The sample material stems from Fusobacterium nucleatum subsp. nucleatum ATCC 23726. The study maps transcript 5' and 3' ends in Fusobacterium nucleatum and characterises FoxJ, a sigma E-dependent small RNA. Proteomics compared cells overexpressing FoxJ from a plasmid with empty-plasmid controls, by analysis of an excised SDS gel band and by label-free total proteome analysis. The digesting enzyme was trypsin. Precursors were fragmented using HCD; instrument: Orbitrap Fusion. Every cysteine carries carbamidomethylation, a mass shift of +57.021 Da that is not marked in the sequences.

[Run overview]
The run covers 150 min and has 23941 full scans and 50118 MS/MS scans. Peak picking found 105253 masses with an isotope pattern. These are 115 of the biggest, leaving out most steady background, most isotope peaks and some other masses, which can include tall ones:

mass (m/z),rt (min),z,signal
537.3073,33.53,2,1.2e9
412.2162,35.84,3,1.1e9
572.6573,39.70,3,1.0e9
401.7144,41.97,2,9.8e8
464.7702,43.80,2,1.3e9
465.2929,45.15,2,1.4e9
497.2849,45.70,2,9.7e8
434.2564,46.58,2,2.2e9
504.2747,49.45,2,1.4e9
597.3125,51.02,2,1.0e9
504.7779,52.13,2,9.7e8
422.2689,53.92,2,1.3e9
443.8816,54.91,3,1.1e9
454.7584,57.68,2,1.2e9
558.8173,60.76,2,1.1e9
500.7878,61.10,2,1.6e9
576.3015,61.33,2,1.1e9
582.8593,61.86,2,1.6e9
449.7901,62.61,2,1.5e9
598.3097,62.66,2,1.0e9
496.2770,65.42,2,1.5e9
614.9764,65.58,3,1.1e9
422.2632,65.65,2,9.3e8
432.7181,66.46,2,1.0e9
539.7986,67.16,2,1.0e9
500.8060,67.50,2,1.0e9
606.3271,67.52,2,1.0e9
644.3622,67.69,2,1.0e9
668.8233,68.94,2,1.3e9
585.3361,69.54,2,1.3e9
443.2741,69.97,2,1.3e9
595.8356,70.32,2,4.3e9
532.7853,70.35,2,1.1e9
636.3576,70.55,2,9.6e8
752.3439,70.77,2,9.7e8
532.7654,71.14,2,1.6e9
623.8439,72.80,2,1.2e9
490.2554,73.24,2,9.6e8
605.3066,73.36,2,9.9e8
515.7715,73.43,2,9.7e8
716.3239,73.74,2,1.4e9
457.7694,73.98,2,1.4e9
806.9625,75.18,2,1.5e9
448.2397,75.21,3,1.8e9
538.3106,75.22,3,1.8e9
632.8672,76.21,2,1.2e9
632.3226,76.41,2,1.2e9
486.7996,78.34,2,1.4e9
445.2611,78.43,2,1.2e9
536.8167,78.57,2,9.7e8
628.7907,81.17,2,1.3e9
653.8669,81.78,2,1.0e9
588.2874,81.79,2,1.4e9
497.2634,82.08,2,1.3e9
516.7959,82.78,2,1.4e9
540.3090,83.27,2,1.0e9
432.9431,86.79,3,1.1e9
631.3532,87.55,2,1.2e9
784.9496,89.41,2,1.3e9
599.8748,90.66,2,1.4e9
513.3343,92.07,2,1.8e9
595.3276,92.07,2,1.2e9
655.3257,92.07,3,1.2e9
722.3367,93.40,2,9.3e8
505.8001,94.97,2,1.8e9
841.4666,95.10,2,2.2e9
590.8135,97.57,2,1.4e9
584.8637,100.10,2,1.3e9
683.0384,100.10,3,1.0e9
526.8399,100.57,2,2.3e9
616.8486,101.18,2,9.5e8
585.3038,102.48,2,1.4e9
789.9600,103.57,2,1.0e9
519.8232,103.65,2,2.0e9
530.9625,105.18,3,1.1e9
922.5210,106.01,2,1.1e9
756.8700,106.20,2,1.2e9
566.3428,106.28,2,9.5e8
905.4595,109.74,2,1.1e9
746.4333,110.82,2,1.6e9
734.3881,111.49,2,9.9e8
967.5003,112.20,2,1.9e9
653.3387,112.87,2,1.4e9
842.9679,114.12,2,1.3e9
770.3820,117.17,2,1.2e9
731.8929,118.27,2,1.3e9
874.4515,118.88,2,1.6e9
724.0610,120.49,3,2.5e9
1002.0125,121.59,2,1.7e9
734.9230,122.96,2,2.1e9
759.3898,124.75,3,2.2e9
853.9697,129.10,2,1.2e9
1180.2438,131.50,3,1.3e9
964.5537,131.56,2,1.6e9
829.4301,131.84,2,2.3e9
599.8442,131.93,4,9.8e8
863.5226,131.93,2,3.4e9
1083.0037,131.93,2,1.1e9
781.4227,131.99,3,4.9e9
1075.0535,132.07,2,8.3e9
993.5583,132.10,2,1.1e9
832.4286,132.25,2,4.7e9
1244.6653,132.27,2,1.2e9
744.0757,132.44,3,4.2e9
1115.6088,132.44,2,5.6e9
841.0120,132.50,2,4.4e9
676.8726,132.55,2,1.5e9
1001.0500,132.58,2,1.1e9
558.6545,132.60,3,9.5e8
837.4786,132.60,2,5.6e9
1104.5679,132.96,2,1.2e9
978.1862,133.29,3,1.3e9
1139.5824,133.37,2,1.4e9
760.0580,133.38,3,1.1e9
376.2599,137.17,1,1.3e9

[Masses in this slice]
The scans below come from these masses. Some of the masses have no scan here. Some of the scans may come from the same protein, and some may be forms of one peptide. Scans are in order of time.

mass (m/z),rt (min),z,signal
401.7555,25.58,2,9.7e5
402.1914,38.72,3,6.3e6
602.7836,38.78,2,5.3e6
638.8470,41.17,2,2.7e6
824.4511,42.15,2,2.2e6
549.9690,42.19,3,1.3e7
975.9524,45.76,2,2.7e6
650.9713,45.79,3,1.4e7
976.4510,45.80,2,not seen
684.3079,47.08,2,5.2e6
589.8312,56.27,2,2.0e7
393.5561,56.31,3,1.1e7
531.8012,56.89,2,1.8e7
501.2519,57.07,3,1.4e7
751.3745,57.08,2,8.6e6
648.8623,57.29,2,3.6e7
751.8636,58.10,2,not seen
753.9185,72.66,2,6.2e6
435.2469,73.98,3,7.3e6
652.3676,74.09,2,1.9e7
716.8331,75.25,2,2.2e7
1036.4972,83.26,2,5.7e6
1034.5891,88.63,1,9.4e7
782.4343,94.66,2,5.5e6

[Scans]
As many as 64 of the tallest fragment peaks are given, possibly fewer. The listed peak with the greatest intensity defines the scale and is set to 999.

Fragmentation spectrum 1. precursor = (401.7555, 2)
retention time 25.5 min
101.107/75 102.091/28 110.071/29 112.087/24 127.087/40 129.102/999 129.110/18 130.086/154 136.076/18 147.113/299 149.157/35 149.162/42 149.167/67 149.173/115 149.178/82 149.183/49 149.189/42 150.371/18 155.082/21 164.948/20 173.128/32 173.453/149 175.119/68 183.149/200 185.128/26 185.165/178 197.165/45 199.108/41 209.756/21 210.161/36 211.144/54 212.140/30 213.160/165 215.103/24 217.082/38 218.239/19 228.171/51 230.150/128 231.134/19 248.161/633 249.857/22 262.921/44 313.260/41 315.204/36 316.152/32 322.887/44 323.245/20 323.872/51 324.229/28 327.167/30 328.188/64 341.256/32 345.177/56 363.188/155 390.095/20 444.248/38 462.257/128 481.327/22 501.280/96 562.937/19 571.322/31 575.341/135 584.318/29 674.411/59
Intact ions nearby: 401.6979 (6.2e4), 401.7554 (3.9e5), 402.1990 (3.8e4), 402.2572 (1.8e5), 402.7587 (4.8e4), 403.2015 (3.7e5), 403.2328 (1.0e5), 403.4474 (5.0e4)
Assignments:
y1	147.113
y2	248.161
y3	363.188
y4	462.257
y5	575.341
y6	674.411
b2	228.171
b3	341.256
y1-H2O	129.102
y1-NH3	130.086
y2-H2O	230.150
y2-NH3	231.134
y3-H2O	345.177
y4-H2O	444.248
b2-H2O	210.161
b2-NH3	211.144
b3-H2O	323.245
b3-NH3	324.229
a1	101.107
a3	313.260
VDT internal	316.152
IVD internal	328.188
Proposed sequence: KVIVDTK, 0.99
From: Organic solvent tolerance-like N-terminal domain-containing protein (HMPREF0397_0632, D5RBP7)

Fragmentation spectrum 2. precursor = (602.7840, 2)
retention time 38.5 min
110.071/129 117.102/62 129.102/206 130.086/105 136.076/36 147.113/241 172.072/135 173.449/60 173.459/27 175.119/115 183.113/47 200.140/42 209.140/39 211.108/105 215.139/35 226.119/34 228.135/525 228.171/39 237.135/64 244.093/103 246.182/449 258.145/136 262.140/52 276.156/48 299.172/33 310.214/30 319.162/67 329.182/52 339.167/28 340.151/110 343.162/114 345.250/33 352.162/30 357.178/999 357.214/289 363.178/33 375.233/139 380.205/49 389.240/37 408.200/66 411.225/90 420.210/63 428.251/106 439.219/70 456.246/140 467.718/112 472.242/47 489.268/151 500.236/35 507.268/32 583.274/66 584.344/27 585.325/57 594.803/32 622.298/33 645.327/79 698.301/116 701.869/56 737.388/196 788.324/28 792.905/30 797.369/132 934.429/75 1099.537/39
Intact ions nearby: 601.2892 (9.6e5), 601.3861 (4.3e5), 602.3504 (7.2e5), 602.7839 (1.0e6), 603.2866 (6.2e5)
Assignments:
y1	147.113
y2	262.140
y3	319.162
y4	420.210
y5	583.274
y6	698.301
y7	797.369
y8	934.429
y8 2+	467.718
b2	172.072
b4	408.200
b5	507.268
b6	622.298
y1-H2O	129.102
y1-NH3	130.086
a4	380.205
HVD internal	352.162
H immonium	110.071
Y immonium	136.076
Proposed sequence: GNVHVDYTGDK, 0.99
From: Organic solvent tolerance-like N-terminal domain-containing protein (HMPREF0397_0632, D5RBP7)

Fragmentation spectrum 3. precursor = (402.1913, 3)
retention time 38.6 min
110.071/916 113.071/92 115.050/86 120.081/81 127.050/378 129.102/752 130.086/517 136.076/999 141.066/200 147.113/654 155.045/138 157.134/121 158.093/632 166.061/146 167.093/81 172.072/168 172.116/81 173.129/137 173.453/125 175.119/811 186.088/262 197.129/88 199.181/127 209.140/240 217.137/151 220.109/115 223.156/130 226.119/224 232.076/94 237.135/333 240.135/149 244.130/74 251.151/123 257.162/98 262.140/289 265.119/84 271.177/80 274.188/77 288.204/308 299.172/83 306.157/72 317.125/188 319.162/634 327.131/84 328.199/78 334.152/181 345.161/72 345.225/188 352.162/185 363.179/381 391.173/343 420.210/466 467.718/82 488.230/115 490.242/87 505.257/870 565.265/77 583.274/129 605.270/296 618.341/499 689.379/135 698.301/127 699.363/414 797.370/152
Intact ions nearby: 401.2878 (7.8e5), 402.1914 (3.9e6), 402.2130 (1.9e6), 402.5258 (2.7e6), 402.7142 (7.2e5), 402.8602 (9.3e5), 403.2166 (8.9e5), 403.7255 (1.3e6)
The same neutral mass as scan 2, at another charge and at about the same time. Shared peaks include that scan's y1, y2, y3, y4, y5, y6, y7 and y8 2+.
Assignments:
y1	147.113
y2	262.140
y3	319.162
y4	420.210
y5	583.274
y6	698.301
y7	797.370
y8 2+	467.718
b2	172.072
y1-H2O	129.102
y1-NH3	130.086
y2-H2O	244.130
y5-H2O	565.265
b2-NH3	155.045
b4-NH3	391.173
b5-NH3	490.242
b6-NH3	605.270
HVD internal	352.162
H immonium	110.071
Y immonium	136.076
Proposed sequence: GNVHVDYTGDK, 0.99
From: Organic solvent tolerance-like N-terminal domain-containing protein (HMPREF0397_0632, D5RBP7)
Probable second peptide in the scan: NAICAVR (2+), giving y1 175.119, b2 186.088, y2 274.188, b3 299.172, y3 345.225, y4 505.257, y5 618.341, y6 689.379

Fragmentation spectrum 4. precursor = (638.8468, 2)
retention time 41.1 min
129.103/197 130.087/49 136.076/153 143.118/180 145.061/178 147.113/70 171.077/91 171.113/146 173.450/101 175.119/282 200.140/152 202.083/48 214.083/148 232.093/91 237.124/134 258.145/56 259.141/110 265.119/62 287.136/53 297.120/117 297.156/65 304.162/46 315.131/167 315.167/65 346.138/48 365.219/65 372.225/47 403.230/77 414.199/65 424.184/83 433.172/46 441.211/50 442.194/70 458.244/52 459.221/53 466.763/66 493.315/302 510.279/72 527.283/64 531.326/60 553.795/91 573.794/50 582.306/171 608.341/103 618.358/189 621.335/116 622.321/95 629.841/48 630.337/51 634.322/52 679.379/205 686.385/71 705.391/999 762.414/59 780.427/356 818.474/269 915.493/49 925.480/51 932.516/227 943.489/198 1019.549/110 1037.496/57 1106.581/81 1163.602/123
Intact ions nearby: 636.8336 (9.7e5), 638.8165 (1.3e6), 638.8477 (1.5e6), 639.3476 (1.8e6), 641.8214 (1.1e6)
Assignments:
y1	175.119
y2	304.162
y3	403.230
y4	531.326
y5	618.358
y6	705.391
y7	818.474
y8	932.516
y8 2+	466.763
y9	1019.549
y9 2+	510.279
y10	1106.581
y10 2+	553.795
y11	1163.602
y11 2+	582.306
b2	171.113
b3	258.145
b5	459.221
y2-NH3	287.136
y8-NH3	915.493
y11-NH3 2+	573.794
b5-H2O	441.211
b5-NH3	442.194
a2	143.118
p-H2O 2+	629.841
p-NH3 2+	630.337
GS internal	145.061
SN internal	202.083
GSS-H2O internal	214.083
GSS internal	232.093
SNI-H2O internal	297.156
SNI internal	315.167
GSSN internal	346.138
Proposed sequence: LGSSNISSKVER, 0.75

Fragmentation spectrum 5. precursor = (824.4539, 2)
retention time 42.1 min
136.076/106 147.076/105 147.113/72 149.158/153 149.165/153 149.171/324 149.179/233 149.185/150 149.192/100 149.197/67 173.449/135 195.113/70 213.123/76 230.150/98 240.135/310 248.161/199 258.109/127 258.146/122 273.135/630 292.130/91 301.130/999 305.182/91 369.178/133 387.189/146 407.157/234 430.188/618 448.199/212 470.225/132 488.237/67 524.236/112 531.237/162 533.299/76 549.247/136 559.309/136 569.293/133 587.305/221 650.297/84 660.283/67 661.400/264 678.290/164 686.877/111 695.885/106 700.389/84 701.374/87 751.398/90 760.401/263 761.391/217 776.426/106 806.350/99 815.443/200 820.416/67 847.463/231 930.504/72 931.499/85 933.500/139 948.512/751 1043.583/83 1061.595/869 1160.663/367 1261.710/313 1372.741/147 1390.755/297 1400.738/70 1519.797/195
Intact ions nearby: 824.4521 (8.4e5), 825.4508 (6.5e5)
Assignments:
y1	147.113
y2	248.161
y6	661.400
y7	776.426
y8	847.463
y9	948.512
y10	1061.595
y11	1160.663
y12	1261.710
y13	1390.755
y13 2+	695.885
y14	1519.797
y14 2+	760.401
b2	258.146
b3	387.189
b4	488.237
b5	587.305
b6	700.389
b13	1400.738
b14 2+	751.398
y9-H2O	930.504
y10-H2O	1043.583
y13-H2O	1372.741
y13-H2O 2+	686.877
b2-H2O	240.135
b3-H2O	369.178
b4-H2O	470.225
b5-H2O	569.293
a2	230.150
a5	559.309
p-H2O 2+	815.443
y9-H2O M+1	931.499
Proposed sequence: KEETVLTADRGTVTK, 0.99
From: Organic solvent tolerance-like N-terminal domain-containing protein (HMPREF0397_0632, D5RBP7)

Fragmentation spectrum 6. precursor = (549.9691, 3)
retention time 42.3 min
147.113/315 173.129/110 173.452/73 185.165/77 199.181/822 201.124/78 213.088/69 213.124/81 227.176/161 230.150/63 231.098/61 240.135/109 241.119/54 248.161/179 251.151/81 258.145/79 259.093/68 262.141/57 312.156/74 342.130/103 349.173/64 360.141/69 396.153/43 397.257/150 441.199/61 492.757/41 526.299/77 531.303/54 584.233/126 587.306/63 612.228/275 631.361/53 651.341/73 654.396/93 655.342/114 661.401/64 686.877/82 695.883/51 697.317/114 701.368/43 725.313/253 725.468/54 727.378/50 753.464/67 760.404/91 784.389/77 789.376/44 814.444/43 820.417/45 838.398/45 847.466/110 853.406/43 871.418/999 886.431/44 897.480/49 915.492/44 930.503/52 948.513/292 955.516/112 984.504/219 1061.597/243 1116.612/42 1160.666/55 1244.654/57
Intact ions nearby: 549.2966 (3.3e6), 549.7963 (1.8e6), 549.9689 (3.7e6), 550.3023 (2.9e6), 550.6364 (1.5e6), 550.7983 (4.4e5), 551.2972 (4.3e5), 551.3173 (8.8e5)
Same neutral mass as scan 5, in a different charge state and at about the same time. The peaks in common include scan 5's y2, y6, y8, y9, y10, y11, y13 2+ and y14 2+.
Assignments:
y1	147.113
y2	248.161
y6	661.401
y8	847.466
y9	948.513
y10	1061.597
y10 2+	531.303
y11	1160.666
y12 2+	631.361
y13 2+	695.883
y14 2+	760.404
b2	258.145
b5	587.306
b12 2+	651.341
y9-H2O	930.503
y13-H2O 2+	686.877
b2-H2O	240.135
b2-NH3	241.119
a2	230.150
EET-H2O internal	342.130
EET internal	360.141
Proposed sequence: KEETVLTADRGTVTK, 0.99
From: Organic solvent tolerance-like N-terminal domain-containing protein (HMPREF0397_0632, D5RBP7)
Probable second peptide in the scan: IISEEEHLK (2+), giving b2 227.176, y3 397.257, y4 526.299, y5 655.342, y6 784.389, b7 838.398, y7 871.418, y8 984.504

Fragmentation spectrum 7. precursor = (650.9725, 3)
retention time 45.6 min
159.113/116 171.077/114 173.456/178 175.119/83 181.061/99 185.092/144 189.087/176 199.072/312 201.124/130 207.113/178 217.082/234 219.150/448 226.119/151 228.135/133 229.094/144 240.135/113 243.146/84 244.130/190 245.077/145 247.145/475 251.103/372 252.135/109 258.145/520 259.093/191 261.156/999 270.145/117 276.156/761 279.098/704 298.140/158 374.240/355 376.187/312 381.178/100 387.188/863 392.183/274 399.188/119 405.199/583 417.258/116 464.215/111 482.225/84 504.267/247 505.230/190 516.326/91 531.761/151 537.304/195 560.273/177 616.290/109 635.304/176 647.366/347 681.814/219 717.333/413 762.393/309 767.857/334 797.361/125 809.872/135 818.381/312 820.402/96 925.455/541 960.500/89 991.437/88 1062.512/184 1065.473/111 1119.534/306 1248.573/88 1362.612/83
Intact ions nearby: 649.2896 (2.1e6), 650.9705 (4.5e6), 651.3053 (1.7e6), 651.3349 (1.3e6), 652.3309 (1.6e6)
Assignments:
y3	417.258
y4	516.326
y5	647.366
y6	762.393
y7	925.455
y8	1062.512
y8 2+	531.761
y9	1119.534
y9 2+	560.273
y10	1248.573
y11	1362.612
y11 2+	681.814
y12 2+	717.333
y13 2+	767.857
y14 2+	818.381
b2	217.082
y14-NH3 2+	809.872
b2-H2O	199.072
b3-H2O	298.140
b4-H2O	399.188
a2	189.087
Proposed sequence: ESVTTANEGHYDMVNRK, 0.98
From: Organic solvent tolerance-like N-terminal domain-containing protein (HMPREF0397_0632, D5RBP7)

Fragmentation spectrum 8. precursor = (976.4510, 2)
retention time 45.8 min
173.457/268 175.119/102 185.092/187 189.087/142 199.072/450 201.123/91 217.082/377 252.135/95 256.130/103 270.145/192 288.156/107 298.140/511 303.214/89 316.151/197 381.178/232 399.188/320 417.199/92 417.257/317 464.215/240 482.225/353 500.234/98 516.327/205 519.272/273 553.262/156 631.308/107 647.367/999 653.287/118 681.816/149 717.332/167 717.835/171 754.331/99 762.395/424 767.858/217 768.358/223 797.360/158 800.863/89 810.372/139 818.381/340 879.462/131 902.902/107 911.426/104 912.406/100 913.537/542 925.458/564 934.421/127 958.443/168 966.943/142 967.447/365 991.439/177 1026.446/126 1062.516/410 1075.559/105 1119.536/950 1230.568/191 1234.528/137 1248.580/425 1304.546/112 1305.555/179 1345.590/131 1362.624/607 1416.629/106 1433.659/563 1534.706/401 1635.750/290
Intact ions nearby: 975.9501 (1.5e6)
Assignments:
y2	303.214
y3	417.257
y4	516.327
y5	647.367
y6	762.395
y7	925.458
y8	1062.516
y9	1119.536
y10	1248.580
y11	1362.624
y11 2+	681.816
y12	1433.659
y12 2+	717.332
y13	1534.706
y13 2+	767.858
y14	1635.750
y14 2+	818.381
y16 2+	911.426
b2	217.082
b3	316.151
b4	417.199
b10	1026.446
b12	1304.546
b16 2+	902.902
y10-H2O	1230.568
y11-NH3	1345.590
y12-NH3	1416.629
b2-H2O	199.072
b3-H2O	298.140
b4-H2O	399.188
b5-H2O	500.234
a2	189.087
a3	288.156
p-H2O 2+	966.943
p-NH3 2+	967.447
VT internal	201.123
y12 2+ M+1	717.835
y13 2+ M+1	768.358
b12 M+1	1305.555
Proposed sequence: ESVTTANEGHYDMVNRK as its M+1 isotope, 0.99
From: Organic solvent tolerance-like N-terminal domain-containing protein (HMPREF0397_0632, D5RBP7)

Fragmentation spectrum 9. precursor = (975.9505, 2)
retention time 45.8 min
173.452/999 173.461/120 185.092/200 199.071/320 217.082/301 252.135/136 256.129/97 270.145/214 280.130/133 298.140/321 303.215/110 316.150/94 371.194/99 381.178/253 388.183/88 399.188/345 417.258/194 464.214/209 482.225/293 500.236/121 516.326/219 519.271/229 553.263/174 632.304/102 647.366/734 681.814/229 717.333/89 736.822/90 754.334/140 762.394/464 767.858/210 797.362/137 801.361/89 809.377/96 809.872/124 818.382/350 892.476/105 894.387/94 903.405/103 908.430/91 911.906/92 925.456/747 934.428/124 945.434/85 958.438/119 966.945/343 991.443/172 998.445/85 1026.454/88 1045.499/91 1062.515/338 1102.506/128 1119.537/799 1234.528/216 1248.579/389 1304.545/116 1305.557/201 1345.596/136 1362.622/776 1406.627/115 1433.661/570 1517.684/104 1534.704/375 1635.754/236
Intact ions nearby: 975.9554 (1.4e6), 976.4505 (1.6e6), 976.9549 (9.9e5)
Same neutral mass as scan 7, in a different charge state and at about the same time. Recurring here: scan 7's y8, y9, y10, y11, y11 2+, y12 2+, y13 2+ and y14 2+.
Assignments:
y2	303.215
y3	417.258
y4	516.326
y5	647.366
y6	762.394
y7	925.456
y8	1062.515
y9	1119.537
y10	1248.579
y11	1362.622
y11 2+	681.814
y12	1433.661
y12 2+	717.333
y13	1534.704
y13 2+	767.858
y14	1635.754
y14 2+	818.382
b2	217.082
b3	316.150
b10	1026.454
b12	1304.545
y7-NH3	908.430
y9-NH3	1102.506
y11-NH3	1345.596
y13-NH3	1517.684
y14-H2O 2+	809.377
y14-NH3 2+	809.872
b2-H2O	199.071
b3-H2O	298.140
b4-H2O	399.188
b5-H2O	500.236
b16-NH3 2+	894.387
p-H2O 2+	966.945
TTAN internal	388.183
Proposed sequence: ESVTTANEGHYDMVNRK, 0.99
From: Organic solvent tolerance-like N-terminal domain-containing protein (HMPREF0397_0632, D5RBP7)

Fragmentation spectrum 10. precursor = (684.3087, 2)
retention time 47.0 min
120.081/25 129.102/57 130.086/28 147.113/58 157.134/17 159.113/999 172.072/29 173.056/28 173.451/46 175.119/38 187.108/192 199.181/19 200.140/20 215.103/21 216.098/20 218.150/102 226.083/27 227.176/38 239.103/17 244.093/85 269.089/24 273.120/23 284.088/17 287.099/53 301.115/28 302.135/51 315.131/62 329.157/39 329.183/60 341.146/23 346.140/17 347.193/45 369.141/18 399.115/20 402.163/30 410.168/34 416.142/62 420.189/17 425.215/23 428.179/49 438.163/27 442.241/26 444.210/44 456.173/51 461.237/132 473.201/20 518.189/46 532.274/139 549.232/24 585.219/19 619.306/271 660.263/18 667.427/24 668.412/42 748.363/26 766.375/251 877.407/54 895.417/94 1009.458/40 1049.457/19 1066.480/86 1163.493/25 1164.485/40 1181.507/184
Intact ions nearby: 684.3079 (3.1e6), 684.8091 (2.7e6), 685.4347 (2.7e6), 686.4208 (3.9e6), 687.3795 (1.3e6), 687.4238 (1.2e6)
Assignments:
y1	147.113
y2	218.150
y3	347.193
y4	461.237
y5	532.274
y6	619.306
y7	766.375
y8	895.417
y9	1009.458
y10	1066.480
y11	1181.507
b2	187.108
b3	302.135
b5	473.201
y1-H2O	129.102
y1-NH3	130.086
y2-H2O	200.140
y3-H2O	329.183
y4-NH3	444.210
y7-H2O	748.363
y8-H2O	877.407
y10-NH3	1049.457
y11-H2O	1163.493
y11-NH3	1164.485
b4-H2O	341.146
b5-NH3	456.173
b6-NH3	585.219
a2	159.113
GN internal	172.072
DG internal	173.056
VD internal	215.103
NE-CO internal	216.098
NE-H2O internal	226.083
NE internal	244.093
SAN internal	273.120
DGN internal	287.099
GNE internal	301.115
ANE internal	315.131
SANE internal	402.163
DGNE internal	416.142
FSAN internal	420.189
F immonium	120.081
Proposed sequence: SVDGNEFSANEAK, 0.99
From: Organic solvent tolerance-like N-terminal domain-containing protein (HMPREF0397_0632, D5RBP7)

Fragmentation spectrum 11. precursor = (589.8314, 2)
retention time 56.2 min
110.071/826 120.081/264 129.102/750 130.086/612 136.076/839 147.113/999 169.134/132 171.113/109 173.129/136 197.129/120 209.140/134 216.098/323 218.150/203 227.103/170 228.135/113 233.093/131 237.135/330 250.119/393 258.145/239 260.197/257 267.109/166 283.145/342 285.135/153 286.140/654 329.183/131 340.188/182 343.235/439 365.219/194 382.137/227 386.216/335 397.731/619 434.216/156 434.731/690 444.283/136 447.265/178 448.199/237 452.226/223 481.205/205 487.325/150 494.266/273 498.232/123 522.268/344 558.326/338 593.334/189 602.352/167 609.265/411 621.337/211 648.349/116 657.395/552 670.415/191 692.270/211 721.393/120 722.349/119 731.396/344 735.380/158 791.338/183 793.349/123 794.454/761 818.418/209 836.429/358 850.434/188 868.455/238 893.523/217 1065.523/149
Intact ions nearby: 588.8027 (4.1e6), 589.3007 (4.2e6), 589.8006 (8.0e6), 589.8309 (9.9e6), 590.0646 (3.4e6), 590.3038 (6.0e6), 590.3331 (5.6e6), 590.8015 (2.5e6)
Assignments:
y1	147.113
y3	343.235
y4	444.283
y5	558.326
y6	657.395
y7	794.454
y7 2+	397.731
y8	893.523
y8 2+	447.265
b3	286.140
b5	522.268
b6	621.337
b7	735.380
b8	836.429
y1-H2O	129.102
y1-NH3	130.086
b8-H2O	818.418
a3	258.145
PV-CO internal	169.134
GL internal	171.113
PV internal	197.129
VH-CO internal	209.140
NT internal	216.098
VH internal	237.135
HVNT internal	452.226
H immonium	110.071
Proposed sequence: DGLVHVNTPVK, 0.99
From: Organic solvent tolerance-like N-terminal domain-containing protein (HMPREF0397_0632, D5RBP7)
Probable second peptide in the scan: ISQEQVEFAK (2+), giving y2 218.150, b3 329.183, y3 365.219, y5 593.334, y6 721.393, y7 850.434, y9 1065.523

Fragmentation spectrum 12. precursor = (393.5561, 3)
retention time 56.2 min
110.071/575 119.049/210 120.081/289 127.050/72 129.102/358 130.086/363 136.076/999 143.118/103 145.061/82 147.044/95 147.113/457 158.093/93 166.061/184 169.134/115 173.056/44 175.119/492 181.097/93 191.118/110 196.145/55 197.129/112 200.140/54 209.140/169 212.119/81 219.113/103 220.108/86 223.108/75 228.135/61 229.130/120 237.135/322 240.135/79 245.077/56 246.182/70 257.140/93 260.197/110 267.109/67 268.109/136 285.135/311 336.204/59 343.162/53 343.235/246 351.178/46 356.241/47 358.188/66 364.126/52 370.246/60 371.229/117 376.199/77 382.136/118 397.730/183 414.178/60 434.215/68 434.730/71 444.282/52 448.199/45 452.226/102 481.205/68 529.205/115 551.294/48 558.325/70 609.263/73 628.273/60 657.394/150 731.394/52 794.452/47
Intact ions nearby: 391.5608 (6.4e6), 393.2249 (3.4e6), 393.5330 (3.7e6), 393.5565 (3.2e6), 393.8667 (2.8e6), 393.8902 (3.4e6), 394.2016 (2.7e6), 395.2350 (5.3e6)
Same neutral mass as scan 11, at another charge and at about the same time. The peaks in common include that scan's y1, y3, y4, y5, y6, y7 and y7 2+.
Assignments:
y1	147.113
y2	246.182
y3	343.235
y4	444.282
y5	558.325
y6	657.394
y7	794.452
y7 2+	397.730
y9 3+	336.204
b2	173.056
y1-H2O	129.102
y1-NH3	130.086
a2	145.061
HVN internal	351.178
HVNT internal	452.226
H immonium	110.071
Proposed sequence: DGLVHVNTPVK, 0.99
From: Organic solvent tolerance-like N-terminal domain-containing protein (HMPREF0397_0632, D5RBP7)

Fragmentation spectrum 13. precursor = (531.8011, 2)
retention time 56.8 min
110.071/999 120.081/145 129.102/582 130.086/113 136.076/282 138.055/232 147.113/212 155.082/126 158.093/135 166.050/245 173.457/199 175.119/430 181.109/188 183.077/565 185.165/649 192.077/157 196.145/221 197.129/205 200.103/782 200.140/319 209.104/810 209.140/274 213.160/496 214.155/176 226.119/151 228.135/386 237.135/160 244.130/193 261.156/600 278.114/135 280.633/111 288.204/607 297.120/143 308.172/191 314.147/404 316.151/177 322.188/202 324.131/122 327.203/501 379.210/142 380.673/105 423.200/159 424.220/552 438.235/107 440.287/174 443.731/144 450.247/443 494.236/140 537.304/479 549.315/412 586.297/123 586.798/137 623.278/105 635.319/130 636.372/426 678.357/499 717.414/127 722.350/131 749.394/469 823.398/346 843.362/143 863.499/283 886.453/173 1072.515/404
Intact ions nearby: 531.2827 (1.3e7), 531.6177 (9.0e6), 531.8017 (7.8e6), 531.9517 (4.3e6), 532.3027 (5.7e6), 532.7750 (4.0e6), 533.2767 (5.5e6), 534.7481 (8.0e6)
Assignments:
y1	147.113
y2	261.156
y3	424.220
y4	537.304
y5	636.372
y7	863.499
b2	200.103
b3	314.147
y1-H2O	129.102
y1-NH3	130.086
y2-NH3	244.130
b2-NH3	183.077
b3-NH3	297.120
NIV internal	327.203
NIVL internal	440.287
Y immonium	136.076
Proposed sequence: AQNIVLYNK, 0.99
From: Organic solvent tolerance-like N-terminal domain-containing protein (HMPREF0397_0632, D5RBP7)
Probable second peptide in the scan: VLAHVGEHAEVAGFR (3+), giving y1 175.119, b2 213.160, y2 322.188, y3 379.210, y4 450.247, y5 549.315, y6 678.357, y7 749.394, y8 886.453, y10 1072.515

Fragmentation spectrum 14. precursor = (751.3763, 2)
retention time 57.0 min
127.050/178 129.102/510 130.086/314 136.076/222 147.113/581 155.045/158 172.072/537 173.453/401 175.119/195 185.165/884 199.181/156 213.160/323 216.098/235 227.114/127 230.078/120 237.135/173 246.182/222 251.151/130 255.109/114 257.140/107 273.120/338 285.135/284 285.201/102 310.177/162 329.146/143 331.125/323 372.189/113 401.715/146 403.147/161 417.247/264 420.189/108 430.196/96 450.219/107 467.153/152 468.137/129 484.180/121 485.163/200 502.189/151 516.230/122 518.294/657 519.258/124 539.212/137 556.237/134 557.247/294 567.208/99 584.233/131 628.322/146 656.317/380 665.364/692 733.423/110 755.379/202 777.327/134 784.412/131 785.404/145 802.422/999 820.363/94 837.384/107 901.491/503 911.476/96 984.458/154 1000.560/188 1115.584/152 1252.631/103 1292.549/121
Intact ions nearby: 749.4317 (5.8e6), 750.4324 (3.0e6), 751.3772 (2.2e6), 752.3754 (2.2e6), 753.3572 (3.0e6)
Assignments:
y1	147.113
y2	246.182
y4	417.247
y5	518.294
y6	665.364
y7	802.422
y7 2+	401.715
y8	901.491
y9	1000.560
y10	1115.584
b2	172.072
b3	273.120
b5	502.189
b8	837.384
b9	984.458
y1-H2O	129.102
y1-NH3	130.086
y7-H2O	784.412
b2-NH3	155.045
b3-H2O	255.109
b5-H2O	484.180
b5-NH3	485.163
b6-NH3	584.233
b8-NH3	820.363
NT internal	216.098
ND internal	230.078
VH internal	237.135
HF-CO internal	257.140
HF internal	285.135
NDV internal	329.146
TND internal	331.125
TGNV internal	372.189
FTGN internal	420.189
TNDV internal	430.196
Proposed sequence: GNTNDVVHFTGNVK, 0.99
From: Organic solvent tolerance-like N-terminal domain-containing protein (HMPREF0397_0632, D5RBP7)

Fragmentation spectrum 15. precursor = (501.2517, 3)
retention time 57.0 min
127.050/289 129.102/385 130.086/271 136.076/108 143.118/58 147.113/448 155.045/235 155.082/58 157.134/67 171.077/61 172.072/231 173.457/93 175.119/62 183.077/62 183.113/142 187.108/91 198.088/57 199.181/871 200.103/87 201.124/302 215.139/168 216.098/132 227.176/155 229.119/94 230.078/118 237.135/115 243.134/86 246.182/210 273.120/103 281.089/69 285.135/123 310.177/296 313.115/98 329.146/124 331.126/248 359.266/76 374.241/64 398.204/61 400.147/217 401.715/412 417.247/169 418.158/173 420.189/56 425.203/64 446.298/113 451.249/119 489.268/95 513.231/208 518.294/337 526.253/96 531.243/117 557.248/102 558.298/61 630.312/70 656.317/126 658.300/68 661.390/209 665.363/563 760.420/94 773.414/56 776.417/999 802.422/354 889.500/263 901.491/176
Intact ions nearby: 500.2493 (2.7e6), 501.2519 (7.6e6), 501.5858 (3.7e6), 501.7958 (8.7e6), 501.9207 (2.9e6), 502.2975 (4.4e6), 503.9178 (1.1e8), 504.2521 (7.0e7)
The same neutral mass as scan 14, in a different charge state and at about the same time. The peaks in common include that scan's y1, y2, y4, y5, y6, y7, y7 2+ and y8.
Assignments:
y1	147.113
y2	246.182
y4	417.247
y5	518.294
y6	665.363
y7	802.422
y7 2+	401.715
y8	901.491
y8 2+	451.249
y10 2+	558.298
b2	172.072
b3	273.120
y1-H2O	129.102
y1-NH3	130.086
b2-NH3	155.045
TND-H2O internal	313.115
NDV internal	329.146
TND internal	331.126
FTGN internal	420.189
Proposed sequence: GNTNDVVHFTGNVK, 0.99
From: Organic solvent tolerance-like N-terminal domain-containing protein (HMPREF0397_0632, D5RBP7)

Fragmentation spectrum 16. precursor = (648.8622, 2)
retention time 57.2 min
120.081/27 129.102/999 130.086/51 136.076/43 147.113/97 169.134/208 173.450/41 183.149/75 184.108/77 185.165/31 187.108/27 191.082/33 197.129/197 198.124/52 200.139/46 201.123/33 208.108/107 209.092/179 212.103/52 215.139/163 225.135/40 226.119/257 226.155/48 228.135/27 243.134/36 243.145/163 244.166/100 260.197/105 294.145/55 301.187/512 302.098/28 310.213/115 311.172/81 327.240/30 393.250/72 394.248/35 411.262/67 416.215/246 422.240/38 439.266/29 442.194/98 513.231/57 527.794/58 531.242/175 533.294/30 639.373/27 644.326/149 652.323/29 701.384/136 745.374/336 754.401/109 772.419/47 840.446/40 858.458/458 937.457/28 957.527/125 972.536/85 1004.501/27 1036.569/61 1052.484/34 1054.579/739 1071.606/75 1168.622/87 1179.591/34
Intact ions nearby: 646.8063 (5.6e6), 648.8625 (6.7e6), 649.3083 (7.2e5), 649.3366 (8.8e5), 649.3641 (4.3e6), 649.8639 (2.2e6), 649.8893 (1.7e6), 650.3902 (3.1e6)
Assignments:
y1	147.113
y2	244.166
y3	301.187
y4	416.215
y5	531.242
y6	644.326
y7	745.374
y8	858.458
y9	957.527
y10	1054.579
y10 2+	527.794
y11	1168.622
b2	243.145
b4	439.266
y1-H2O	129.102
y1-NH3	130.086
y2-H2O	226.155
y5-H2O	513.231
y8-H2O	840.446
y10-H2O	1036.569
b2-H2O	225.135
b2-NH3	226.119
b4-NH3	422.240
PV-CO internal	169.134
NP-CO internal	184.108
PV internal	197.129
NP internal	212.103
LT internal	215.139
PVL internal	310.213
NPV internal	311.172
PVLT internal	411.262
PVLTID internal	639.373
Proposed sequence: KNPVLTIDDGPK, 0.99
From: Organic solvent tolerance-like N-terminal domain-containing protein (HMPREF0397_0632, D5RBP7)

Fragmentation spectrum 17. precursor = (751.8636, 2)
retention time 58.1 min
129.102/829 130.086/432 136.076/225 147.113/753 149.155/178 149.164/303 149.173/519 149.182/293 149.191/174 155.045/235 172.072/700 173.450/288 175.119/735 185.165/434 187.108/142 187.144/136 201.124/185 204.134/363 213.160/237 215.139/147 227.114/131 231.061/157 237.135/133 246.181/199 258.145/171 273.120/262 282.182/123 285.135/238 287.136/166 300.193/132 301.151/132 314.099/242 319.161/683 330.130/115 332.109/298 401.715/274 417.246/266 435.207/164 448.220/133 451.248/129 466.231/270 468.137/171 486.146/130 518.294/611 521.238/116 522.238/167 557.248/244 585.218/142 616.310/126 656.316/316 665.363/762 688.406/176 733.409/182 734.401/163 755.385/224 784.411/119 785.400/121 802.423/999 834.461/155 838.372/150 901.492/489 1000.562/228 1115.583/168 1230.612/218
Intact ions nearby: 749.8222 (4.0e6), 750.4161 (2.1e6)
Relative to scan 14, this peptide measures about 0.97 Da heavier. The peaks in common include that scan's y4, y5, y6, y7, y7 2+, y8, y9 and y10. Moved by the same mass: scan 14's b8 to 838.372.
Assignments:
y1	147.113
y2	246.181
y4	417.246
y5	518.294
y6	665.363
y7	802.423
y7 2+	401.715
y8	901.492
y8 2+	451.248
y9	1000.562
y10	1115.583
y11	1230.612
b2	172.072
b3	273.120
b8	838.372
y1-H2O	129.102
y1-NH3	130.086
y7-H2O	784.411
y7-NH3	785.400
b2-NH3	155.045
b5-NH3	486.146
b6-NH3	585.218
N[+0.9840]D internal	231.061
VH internal	237.135
HF internal	285.135
TN[+0.9840]D-H2O internal	314.099
N[+0.9840]DV internal	330.130
TN[+0.9840]D internal	332.109
Proposed sequence: GNTN[+0.9840]DVVHFTGNVK, 0.99
From: Organic solvent tolerance-like N-terminal domain-containing protein (HMPREF0397_0632, D5RBP7)

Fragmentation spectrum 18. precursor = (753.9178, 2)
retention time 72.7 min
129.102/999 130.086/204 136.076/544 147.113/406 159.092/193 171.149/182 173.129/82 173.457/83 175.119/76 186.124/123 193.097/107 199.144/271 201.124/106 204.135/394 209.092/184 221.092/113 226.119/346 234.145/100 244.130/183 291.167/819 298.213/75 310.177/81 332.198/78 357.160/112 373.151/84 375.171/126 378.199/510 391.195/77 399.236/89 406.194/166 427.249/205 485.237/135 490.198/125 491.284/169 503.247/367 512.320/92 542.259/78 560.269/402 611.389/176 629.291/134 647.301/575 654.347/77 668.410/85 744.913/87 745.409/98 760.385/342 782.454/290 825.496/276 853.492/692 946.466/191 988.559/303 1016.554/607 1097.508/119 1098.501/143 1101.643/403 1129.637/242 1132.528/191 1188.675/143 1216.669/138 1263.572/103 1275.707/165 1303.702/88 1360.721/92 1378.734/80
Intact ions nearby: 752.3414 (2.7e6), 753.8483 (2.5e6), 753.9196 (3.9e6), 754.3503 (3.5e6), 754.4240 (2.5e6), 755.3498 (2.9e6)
Assignments:
y1	147.113
y2	204.135
y3	291.167
y4	378.199
y5	491.284
y6	654.347
b3	399.236
b4	512.320
b5	611.389
b6	668.410
b7	782.454
b8	853.492
b8 2+	427.249
b9	1016.554
b10	1129.637
b11	1216.669
b12	1303.702
b13	1360.721
y1-H2O	129.102
y1-NH3	130.086
y2-H2O	186.124
a8	825.496
a9	988.559
a10	1101.643
a11	1188.675
a12	1275.707
p-H2O 2+	744.913
p-NH3 2+	745.409
LS-CO internal	173.129
LS internal	201.124
Y immonium	136.076
Proposed sequence: RLELVGNAYLSSGK, 0.99
From: Organic solvent tolerance-like N-terminal domain-containing protein (HMPREF0397_0632, D5RBP7)

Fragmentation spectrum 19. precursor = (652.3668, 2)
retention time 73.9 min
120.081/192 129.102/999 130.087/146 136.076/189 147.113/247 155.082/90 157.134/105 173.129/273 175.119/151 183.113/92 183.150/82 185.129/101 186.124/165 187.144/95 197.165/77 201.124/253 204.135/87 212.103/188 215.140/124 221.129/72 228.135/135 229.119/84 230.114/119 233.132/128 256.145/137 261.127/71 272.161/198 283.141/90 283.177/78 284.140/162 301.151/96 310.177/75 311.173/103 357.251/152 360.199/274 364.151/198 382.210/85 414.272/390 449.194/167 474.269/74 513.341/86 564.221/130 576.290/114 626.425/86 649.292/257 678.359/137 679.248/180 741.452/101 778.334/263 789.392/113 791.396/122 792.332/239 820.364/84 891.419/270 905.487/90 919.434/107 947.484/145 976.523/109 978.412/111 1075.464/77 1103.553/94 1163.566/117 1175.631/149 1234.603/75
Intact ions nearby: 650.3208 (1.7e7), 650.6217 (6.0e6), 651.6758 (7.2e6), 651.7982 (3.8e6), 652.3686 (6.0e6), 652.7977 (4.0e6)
Assignments:
y1	147.113
y3	357.251
y4	414.272
y5	513.341
y6	626.425
y7	741.452
y11	1175.631
b2	186.124
b3	301.151
b7	791.396
b9	947.484
y1-H2O	129.102
y1-NH3	130.087
b3-H2O	283.141
Y immonium	136.076
Proposed sequence: KGDYVDLVGPIK, 0.99
From: Organic solvent tolerance-like N-terminal domain-containing protein (HMPREF0397_0632, D5RBP7)
Probable second peptide in the scan: LNPWLDDGCGR (2+), giving y1 175.119, b2 228.135, y4 449.194, y5 564.221, y6 679.248, y7 792.332, y8 978.412, y9 1075.464

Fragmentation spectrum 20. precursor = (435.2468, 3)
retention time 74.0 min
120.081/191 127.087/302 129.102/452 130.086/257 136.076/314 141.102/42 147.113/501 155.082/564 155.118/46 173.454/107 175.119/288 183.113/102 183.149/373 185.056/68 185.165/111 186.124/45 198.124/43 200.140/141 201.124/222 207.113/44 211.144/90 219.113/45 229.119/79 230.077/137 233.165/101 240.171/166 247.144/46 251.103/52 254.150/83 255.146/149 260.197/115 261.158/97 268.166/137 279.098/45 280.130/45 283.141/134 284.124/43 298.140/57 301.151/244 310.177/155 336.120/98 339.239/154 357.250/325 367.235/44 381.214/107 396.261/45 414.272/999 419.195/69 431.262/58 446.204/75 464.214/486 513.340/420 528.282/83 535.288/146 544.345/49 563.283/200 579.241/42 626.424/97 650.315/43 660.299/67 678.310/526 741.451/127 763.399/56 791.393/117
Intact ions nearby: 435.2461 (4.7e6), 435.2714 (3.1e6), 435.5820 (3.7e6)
Same neutral mass as scan 19, at another charge and at about the same time. Shared peaks include scan 19's b3, b7, y1, y3, y4, y5, y6 and y7.
Assignments:
y1	147.113
y2	260.197
y3	357.250
y4	414.272
y5	513.340
y6	626.424
y7	741.451
b2	186.124
b3	301.151
b4	464.214
b5	563.283
b6	678.310
b7	791.393
y1-H2O	129.102
y1-NH3	130.086
y3-H2O	339.239
y4-H2O	396.261
b3-H2O	283.141
b3-NH3	284.124
b4-H2O	446.204
b6-H2O	660.299
a5	535.288
a6	650.315
a7	763.399
GP-CO internal	127.087
GP internal	155.082
PI-CO internal	183.149
DL-CO internal	201.124
PI internal	211.144
DL internal	229.119
DY-CO internal	251.103
VGP internal	254.150
GPI internal	268.166
DY internal	279.098
GDY internal	336.120
LVGP internal	367.235
Y immonium	136.076
Proposed sequence: KGDYVDLVGPIK, 0.99
From: Organic solvent tolerance-like N-terminal domain-containing protein (HMPREF0397_0632, D5RBP7)

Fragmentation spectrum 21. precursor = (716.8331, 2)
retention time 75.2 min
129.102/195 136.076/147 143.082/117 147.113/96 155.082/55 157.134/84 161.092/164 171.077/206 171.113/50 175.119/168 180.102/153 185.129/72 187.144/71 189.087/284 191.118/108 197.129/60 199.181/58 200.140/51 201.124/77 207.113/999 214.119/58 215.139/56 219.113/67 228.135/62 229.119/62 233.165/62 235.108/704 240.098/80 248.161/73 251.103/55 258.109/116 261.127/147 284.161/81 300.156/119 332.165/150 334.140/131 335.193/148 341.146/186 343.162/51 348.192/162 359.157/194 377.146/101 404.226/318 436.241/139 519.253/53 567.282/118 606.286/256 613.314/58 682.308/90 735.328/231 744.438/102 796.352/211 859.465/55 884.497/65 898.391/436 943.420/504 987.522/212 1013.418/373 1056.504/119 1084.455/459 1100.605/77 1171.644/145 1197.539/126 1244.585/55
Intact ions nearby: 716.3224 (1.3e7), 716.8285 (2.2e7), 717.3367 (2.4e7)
Assignments:
y1	147.113
y2	248.161
y3	335.193
y4	436.241
y5	567.282
y6	682.308
y7	796.352
y8	943.420
y9	1056.504
y11	1244.585
b2	189.087
y1-H2O	129.102
b2-H2O	171.077
b3-H2O	258.109
b4-H2O	359.157
a2	161.092
FND internal	377.146
Proposed sequence: STSTIFNDMTSTK, 0.99
From: Organic solvent tolerance-like N-terminal domain-containing protein (HMPREF0397_0632, D5RBP7)

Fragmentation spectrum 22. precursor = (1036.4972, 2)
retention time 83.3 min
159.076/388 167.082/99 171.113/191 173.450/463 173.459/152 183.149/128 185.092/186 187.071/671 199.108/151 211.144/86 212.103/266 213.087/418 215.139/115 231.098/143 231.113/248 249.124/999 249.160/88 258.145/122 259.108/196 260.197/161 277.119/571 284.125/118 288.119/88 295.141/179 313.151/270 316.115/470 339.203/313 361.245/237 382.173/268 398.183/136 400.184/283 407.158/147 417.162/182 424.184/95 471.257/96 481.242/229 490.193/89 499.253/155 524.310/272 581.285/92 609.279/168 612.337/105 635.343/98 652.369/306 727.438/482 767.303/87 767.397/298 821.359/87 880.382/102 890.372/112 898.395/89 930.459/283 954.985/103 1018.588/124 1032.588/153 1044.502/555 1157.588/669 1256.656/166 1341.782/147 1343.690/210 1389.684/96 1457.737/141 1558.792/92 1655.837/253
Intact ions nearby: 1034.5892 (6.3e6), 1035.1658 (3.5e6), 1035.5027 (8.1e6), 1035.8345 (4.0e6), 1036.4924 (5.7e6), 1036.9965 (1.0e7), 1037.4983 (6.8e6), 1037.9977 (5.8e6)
Assignments:
y2	260.197
y3	361.245
y4	524.310
y5	652.369
y6	767.397
y7	930.459
y8	1044.502
y9	1157.588
y10	1256.656
y11	1343.690
y12	1457.737
y13	1558.792
y14	1655.837
b2	187.071
b3	316.115
b4	417.162
y5-NH3	635.343
a2	159.076
a3	288.119
PTN-H2O internal	295.141
PTN internal	313.151
PTNS internal	400.184
YDQ internal	407.158
PTNSV internal	499.253
PTNSVI internal	612.337
Proposed sequence: DAETPTNSVINYDQYTIK, 0.99
From: Organic solvent tolerance-like N-terminal domain-containing protein (HMPREF0397_0632, D5RBP7)

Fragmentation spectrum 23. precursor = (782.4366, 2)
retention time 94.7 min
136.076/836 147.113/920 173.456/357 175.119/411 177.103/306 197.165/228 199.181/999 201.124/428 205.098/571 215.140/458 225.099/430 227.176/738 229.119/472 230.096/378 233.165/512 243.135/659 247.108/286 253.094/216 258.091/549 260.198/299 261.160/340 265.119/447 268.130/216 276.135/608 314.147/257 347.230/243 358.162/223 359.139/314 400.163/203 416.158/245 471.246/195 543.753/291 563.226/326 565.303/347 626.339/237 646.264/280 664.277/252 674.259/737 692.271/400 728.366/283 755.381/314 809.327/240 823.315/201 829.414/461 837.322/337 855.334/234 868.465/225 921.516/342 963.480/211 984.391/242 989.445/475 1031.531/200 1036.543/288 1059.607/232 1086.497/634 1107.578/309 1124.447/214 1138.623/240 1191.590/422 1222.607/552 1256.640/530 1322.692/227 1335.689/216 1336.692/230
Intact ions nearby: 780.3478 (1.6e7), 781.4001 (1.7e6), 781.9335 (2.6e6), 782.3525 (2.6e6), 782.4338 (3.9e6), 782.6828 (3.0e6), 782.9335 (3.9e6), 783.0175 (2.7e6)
Assignments:
y1	147.113
y2	260.198
y11	1322.692
b8	963.480
b10	1191.590
Y immonium	136.076
Proposed sequence: KIDSNYLELDLIK, 0.90
From: Organic solvent tolerance-like N-terminal domain-containing protein (HMPREF0397_0632, D5RBP7)
Probable second peptide in the scan: LEVGMIVTNEPGAYIEGSHGIR (3+), giving y1 175.119, b2 243.135, y6 626.339, y7 755.381, y8 868.465, y9 1031.531, y12 1256.640

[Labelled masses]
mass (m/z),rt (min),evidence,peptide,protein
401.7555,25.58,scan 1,KVIVDTK,Organic solvent tolerance-like N-terminal domain-containing protein (D5RBP7)
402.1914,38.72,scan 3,GNVHVDYTGDK,Organic solvent tolerance-like N-terminal domain-containing protein (D5RBP7)
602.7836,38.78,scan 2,GNVHVDYTGDK,Organic solvent tolerance-like N-terminal domain-containing protein (D5RBP7)
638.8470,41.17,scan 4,LGSSNISSKVER (uncertain),-
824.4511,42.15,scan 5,KEETVLTADRGTVTK,Organic solvent tolerance-like N-terminal domain-containing protein (D5RBP7)
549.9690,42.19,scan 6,KEETVLTADRGTVTK,Organic solvent tolerance-like N-terminal domain-containing protein (D5RBP7)
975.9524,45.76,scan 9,ESVTTANEGHYDMVNRK,Organic solvent tolerance-like N-terminal domain-containing protein (D5RBP7)
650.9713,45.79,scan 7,ESVTTANEGHYDMVNRK,Organic solvent tolerance-like N-terminal domain-containing protein (D5RBP7)
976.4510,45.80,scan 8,ESVTTANEGHYDMVNRK as its M+1 isotope,Organic solvent tolerance-like N-terminal domain-containing protein (D5RBP7)
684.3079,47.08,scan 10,SVDGNEFSANEAK,Organic solvent tolerance-like N-terminal domain-containing protein (D5RBP7)
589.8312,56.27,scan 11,DGLVHVNTPVK,Organic solvent tolerance-like N-terminal domain-containing protein (D5RBP7)
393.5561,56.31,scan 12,DGLVHVNTPVK,Organic solvent tolerance-like N-terminal domain-containing protein (D5RBP7)
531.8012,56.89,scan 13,AQNIVLYNK,Organic solvent tolerance-like N-terminal domain-containing protein (D5RBP7)
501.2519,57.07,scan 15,GNTNDVVHFTGNVK,Organic solvent tolerance-like N-terminal domain-containing protein (D5RBP7)
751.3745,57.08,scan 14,GNTNDVVHFTGNVK,Organic solvent tolerance-like N-terminal domain-containing protein (D5RBP7)
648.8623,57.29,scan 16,KNPVLTIDDGPK,Organic solvent tolerance-like N-terminal domain-containing protein (D5RBP7)
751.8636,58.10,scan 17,GNTN[+0.9840]DVVHFTGNVK,Organic solvent tolerance-like N-terminal domain-containing protein (D5RBP7)
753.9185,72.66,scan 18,RLELVGNAYLSSGK,Organic solvent tolerance-like N-terminal domain-containing protein (D5RBP7)
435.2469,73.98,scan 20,KGDYVDLVGPIK,Organic solvent tolerance-like N-terminal domain-containing protein (D5RBP7)
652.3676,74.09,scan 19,KGDYVDLVGPIK,Organic solvent tolerance-like N-terminal domain-containing protein (D5RBP7)
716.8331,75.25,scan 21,STSTIFNDMTSTK,Organic solvent tolerance-like N-terminal domain-containing protein (D5RBP7)
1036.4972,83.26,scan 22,DAETPTNSVINYDQYTIK,Organic solvent tolerance-like N-terminal domain-containing protein (D5RBP7)
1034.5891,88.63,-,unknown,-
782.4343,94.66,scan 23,KIDSNYLELDLIK,Organic solvent tolerance-like N-terminal domain-containing protein (D5RBP7)

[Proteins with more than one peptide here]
- Scans 1, 2, 3, 5, 6, 7, 8, 9, 10, 11, 12, 13, 14, 15, 16, 17, 18, 19, 20, 21, 22 and 23: 14 peptides of Organic solvent tolerance-like N-terminal domain-containing protein (HMPREF0397_0632, D5RBP7). These scans cover residues 529-540, 559-569, 609-617, 621-634, 650-667, 689-715, 747-753, 762-774, 781-792, 826-840, 855-871 and 876-899 of its 901 residues.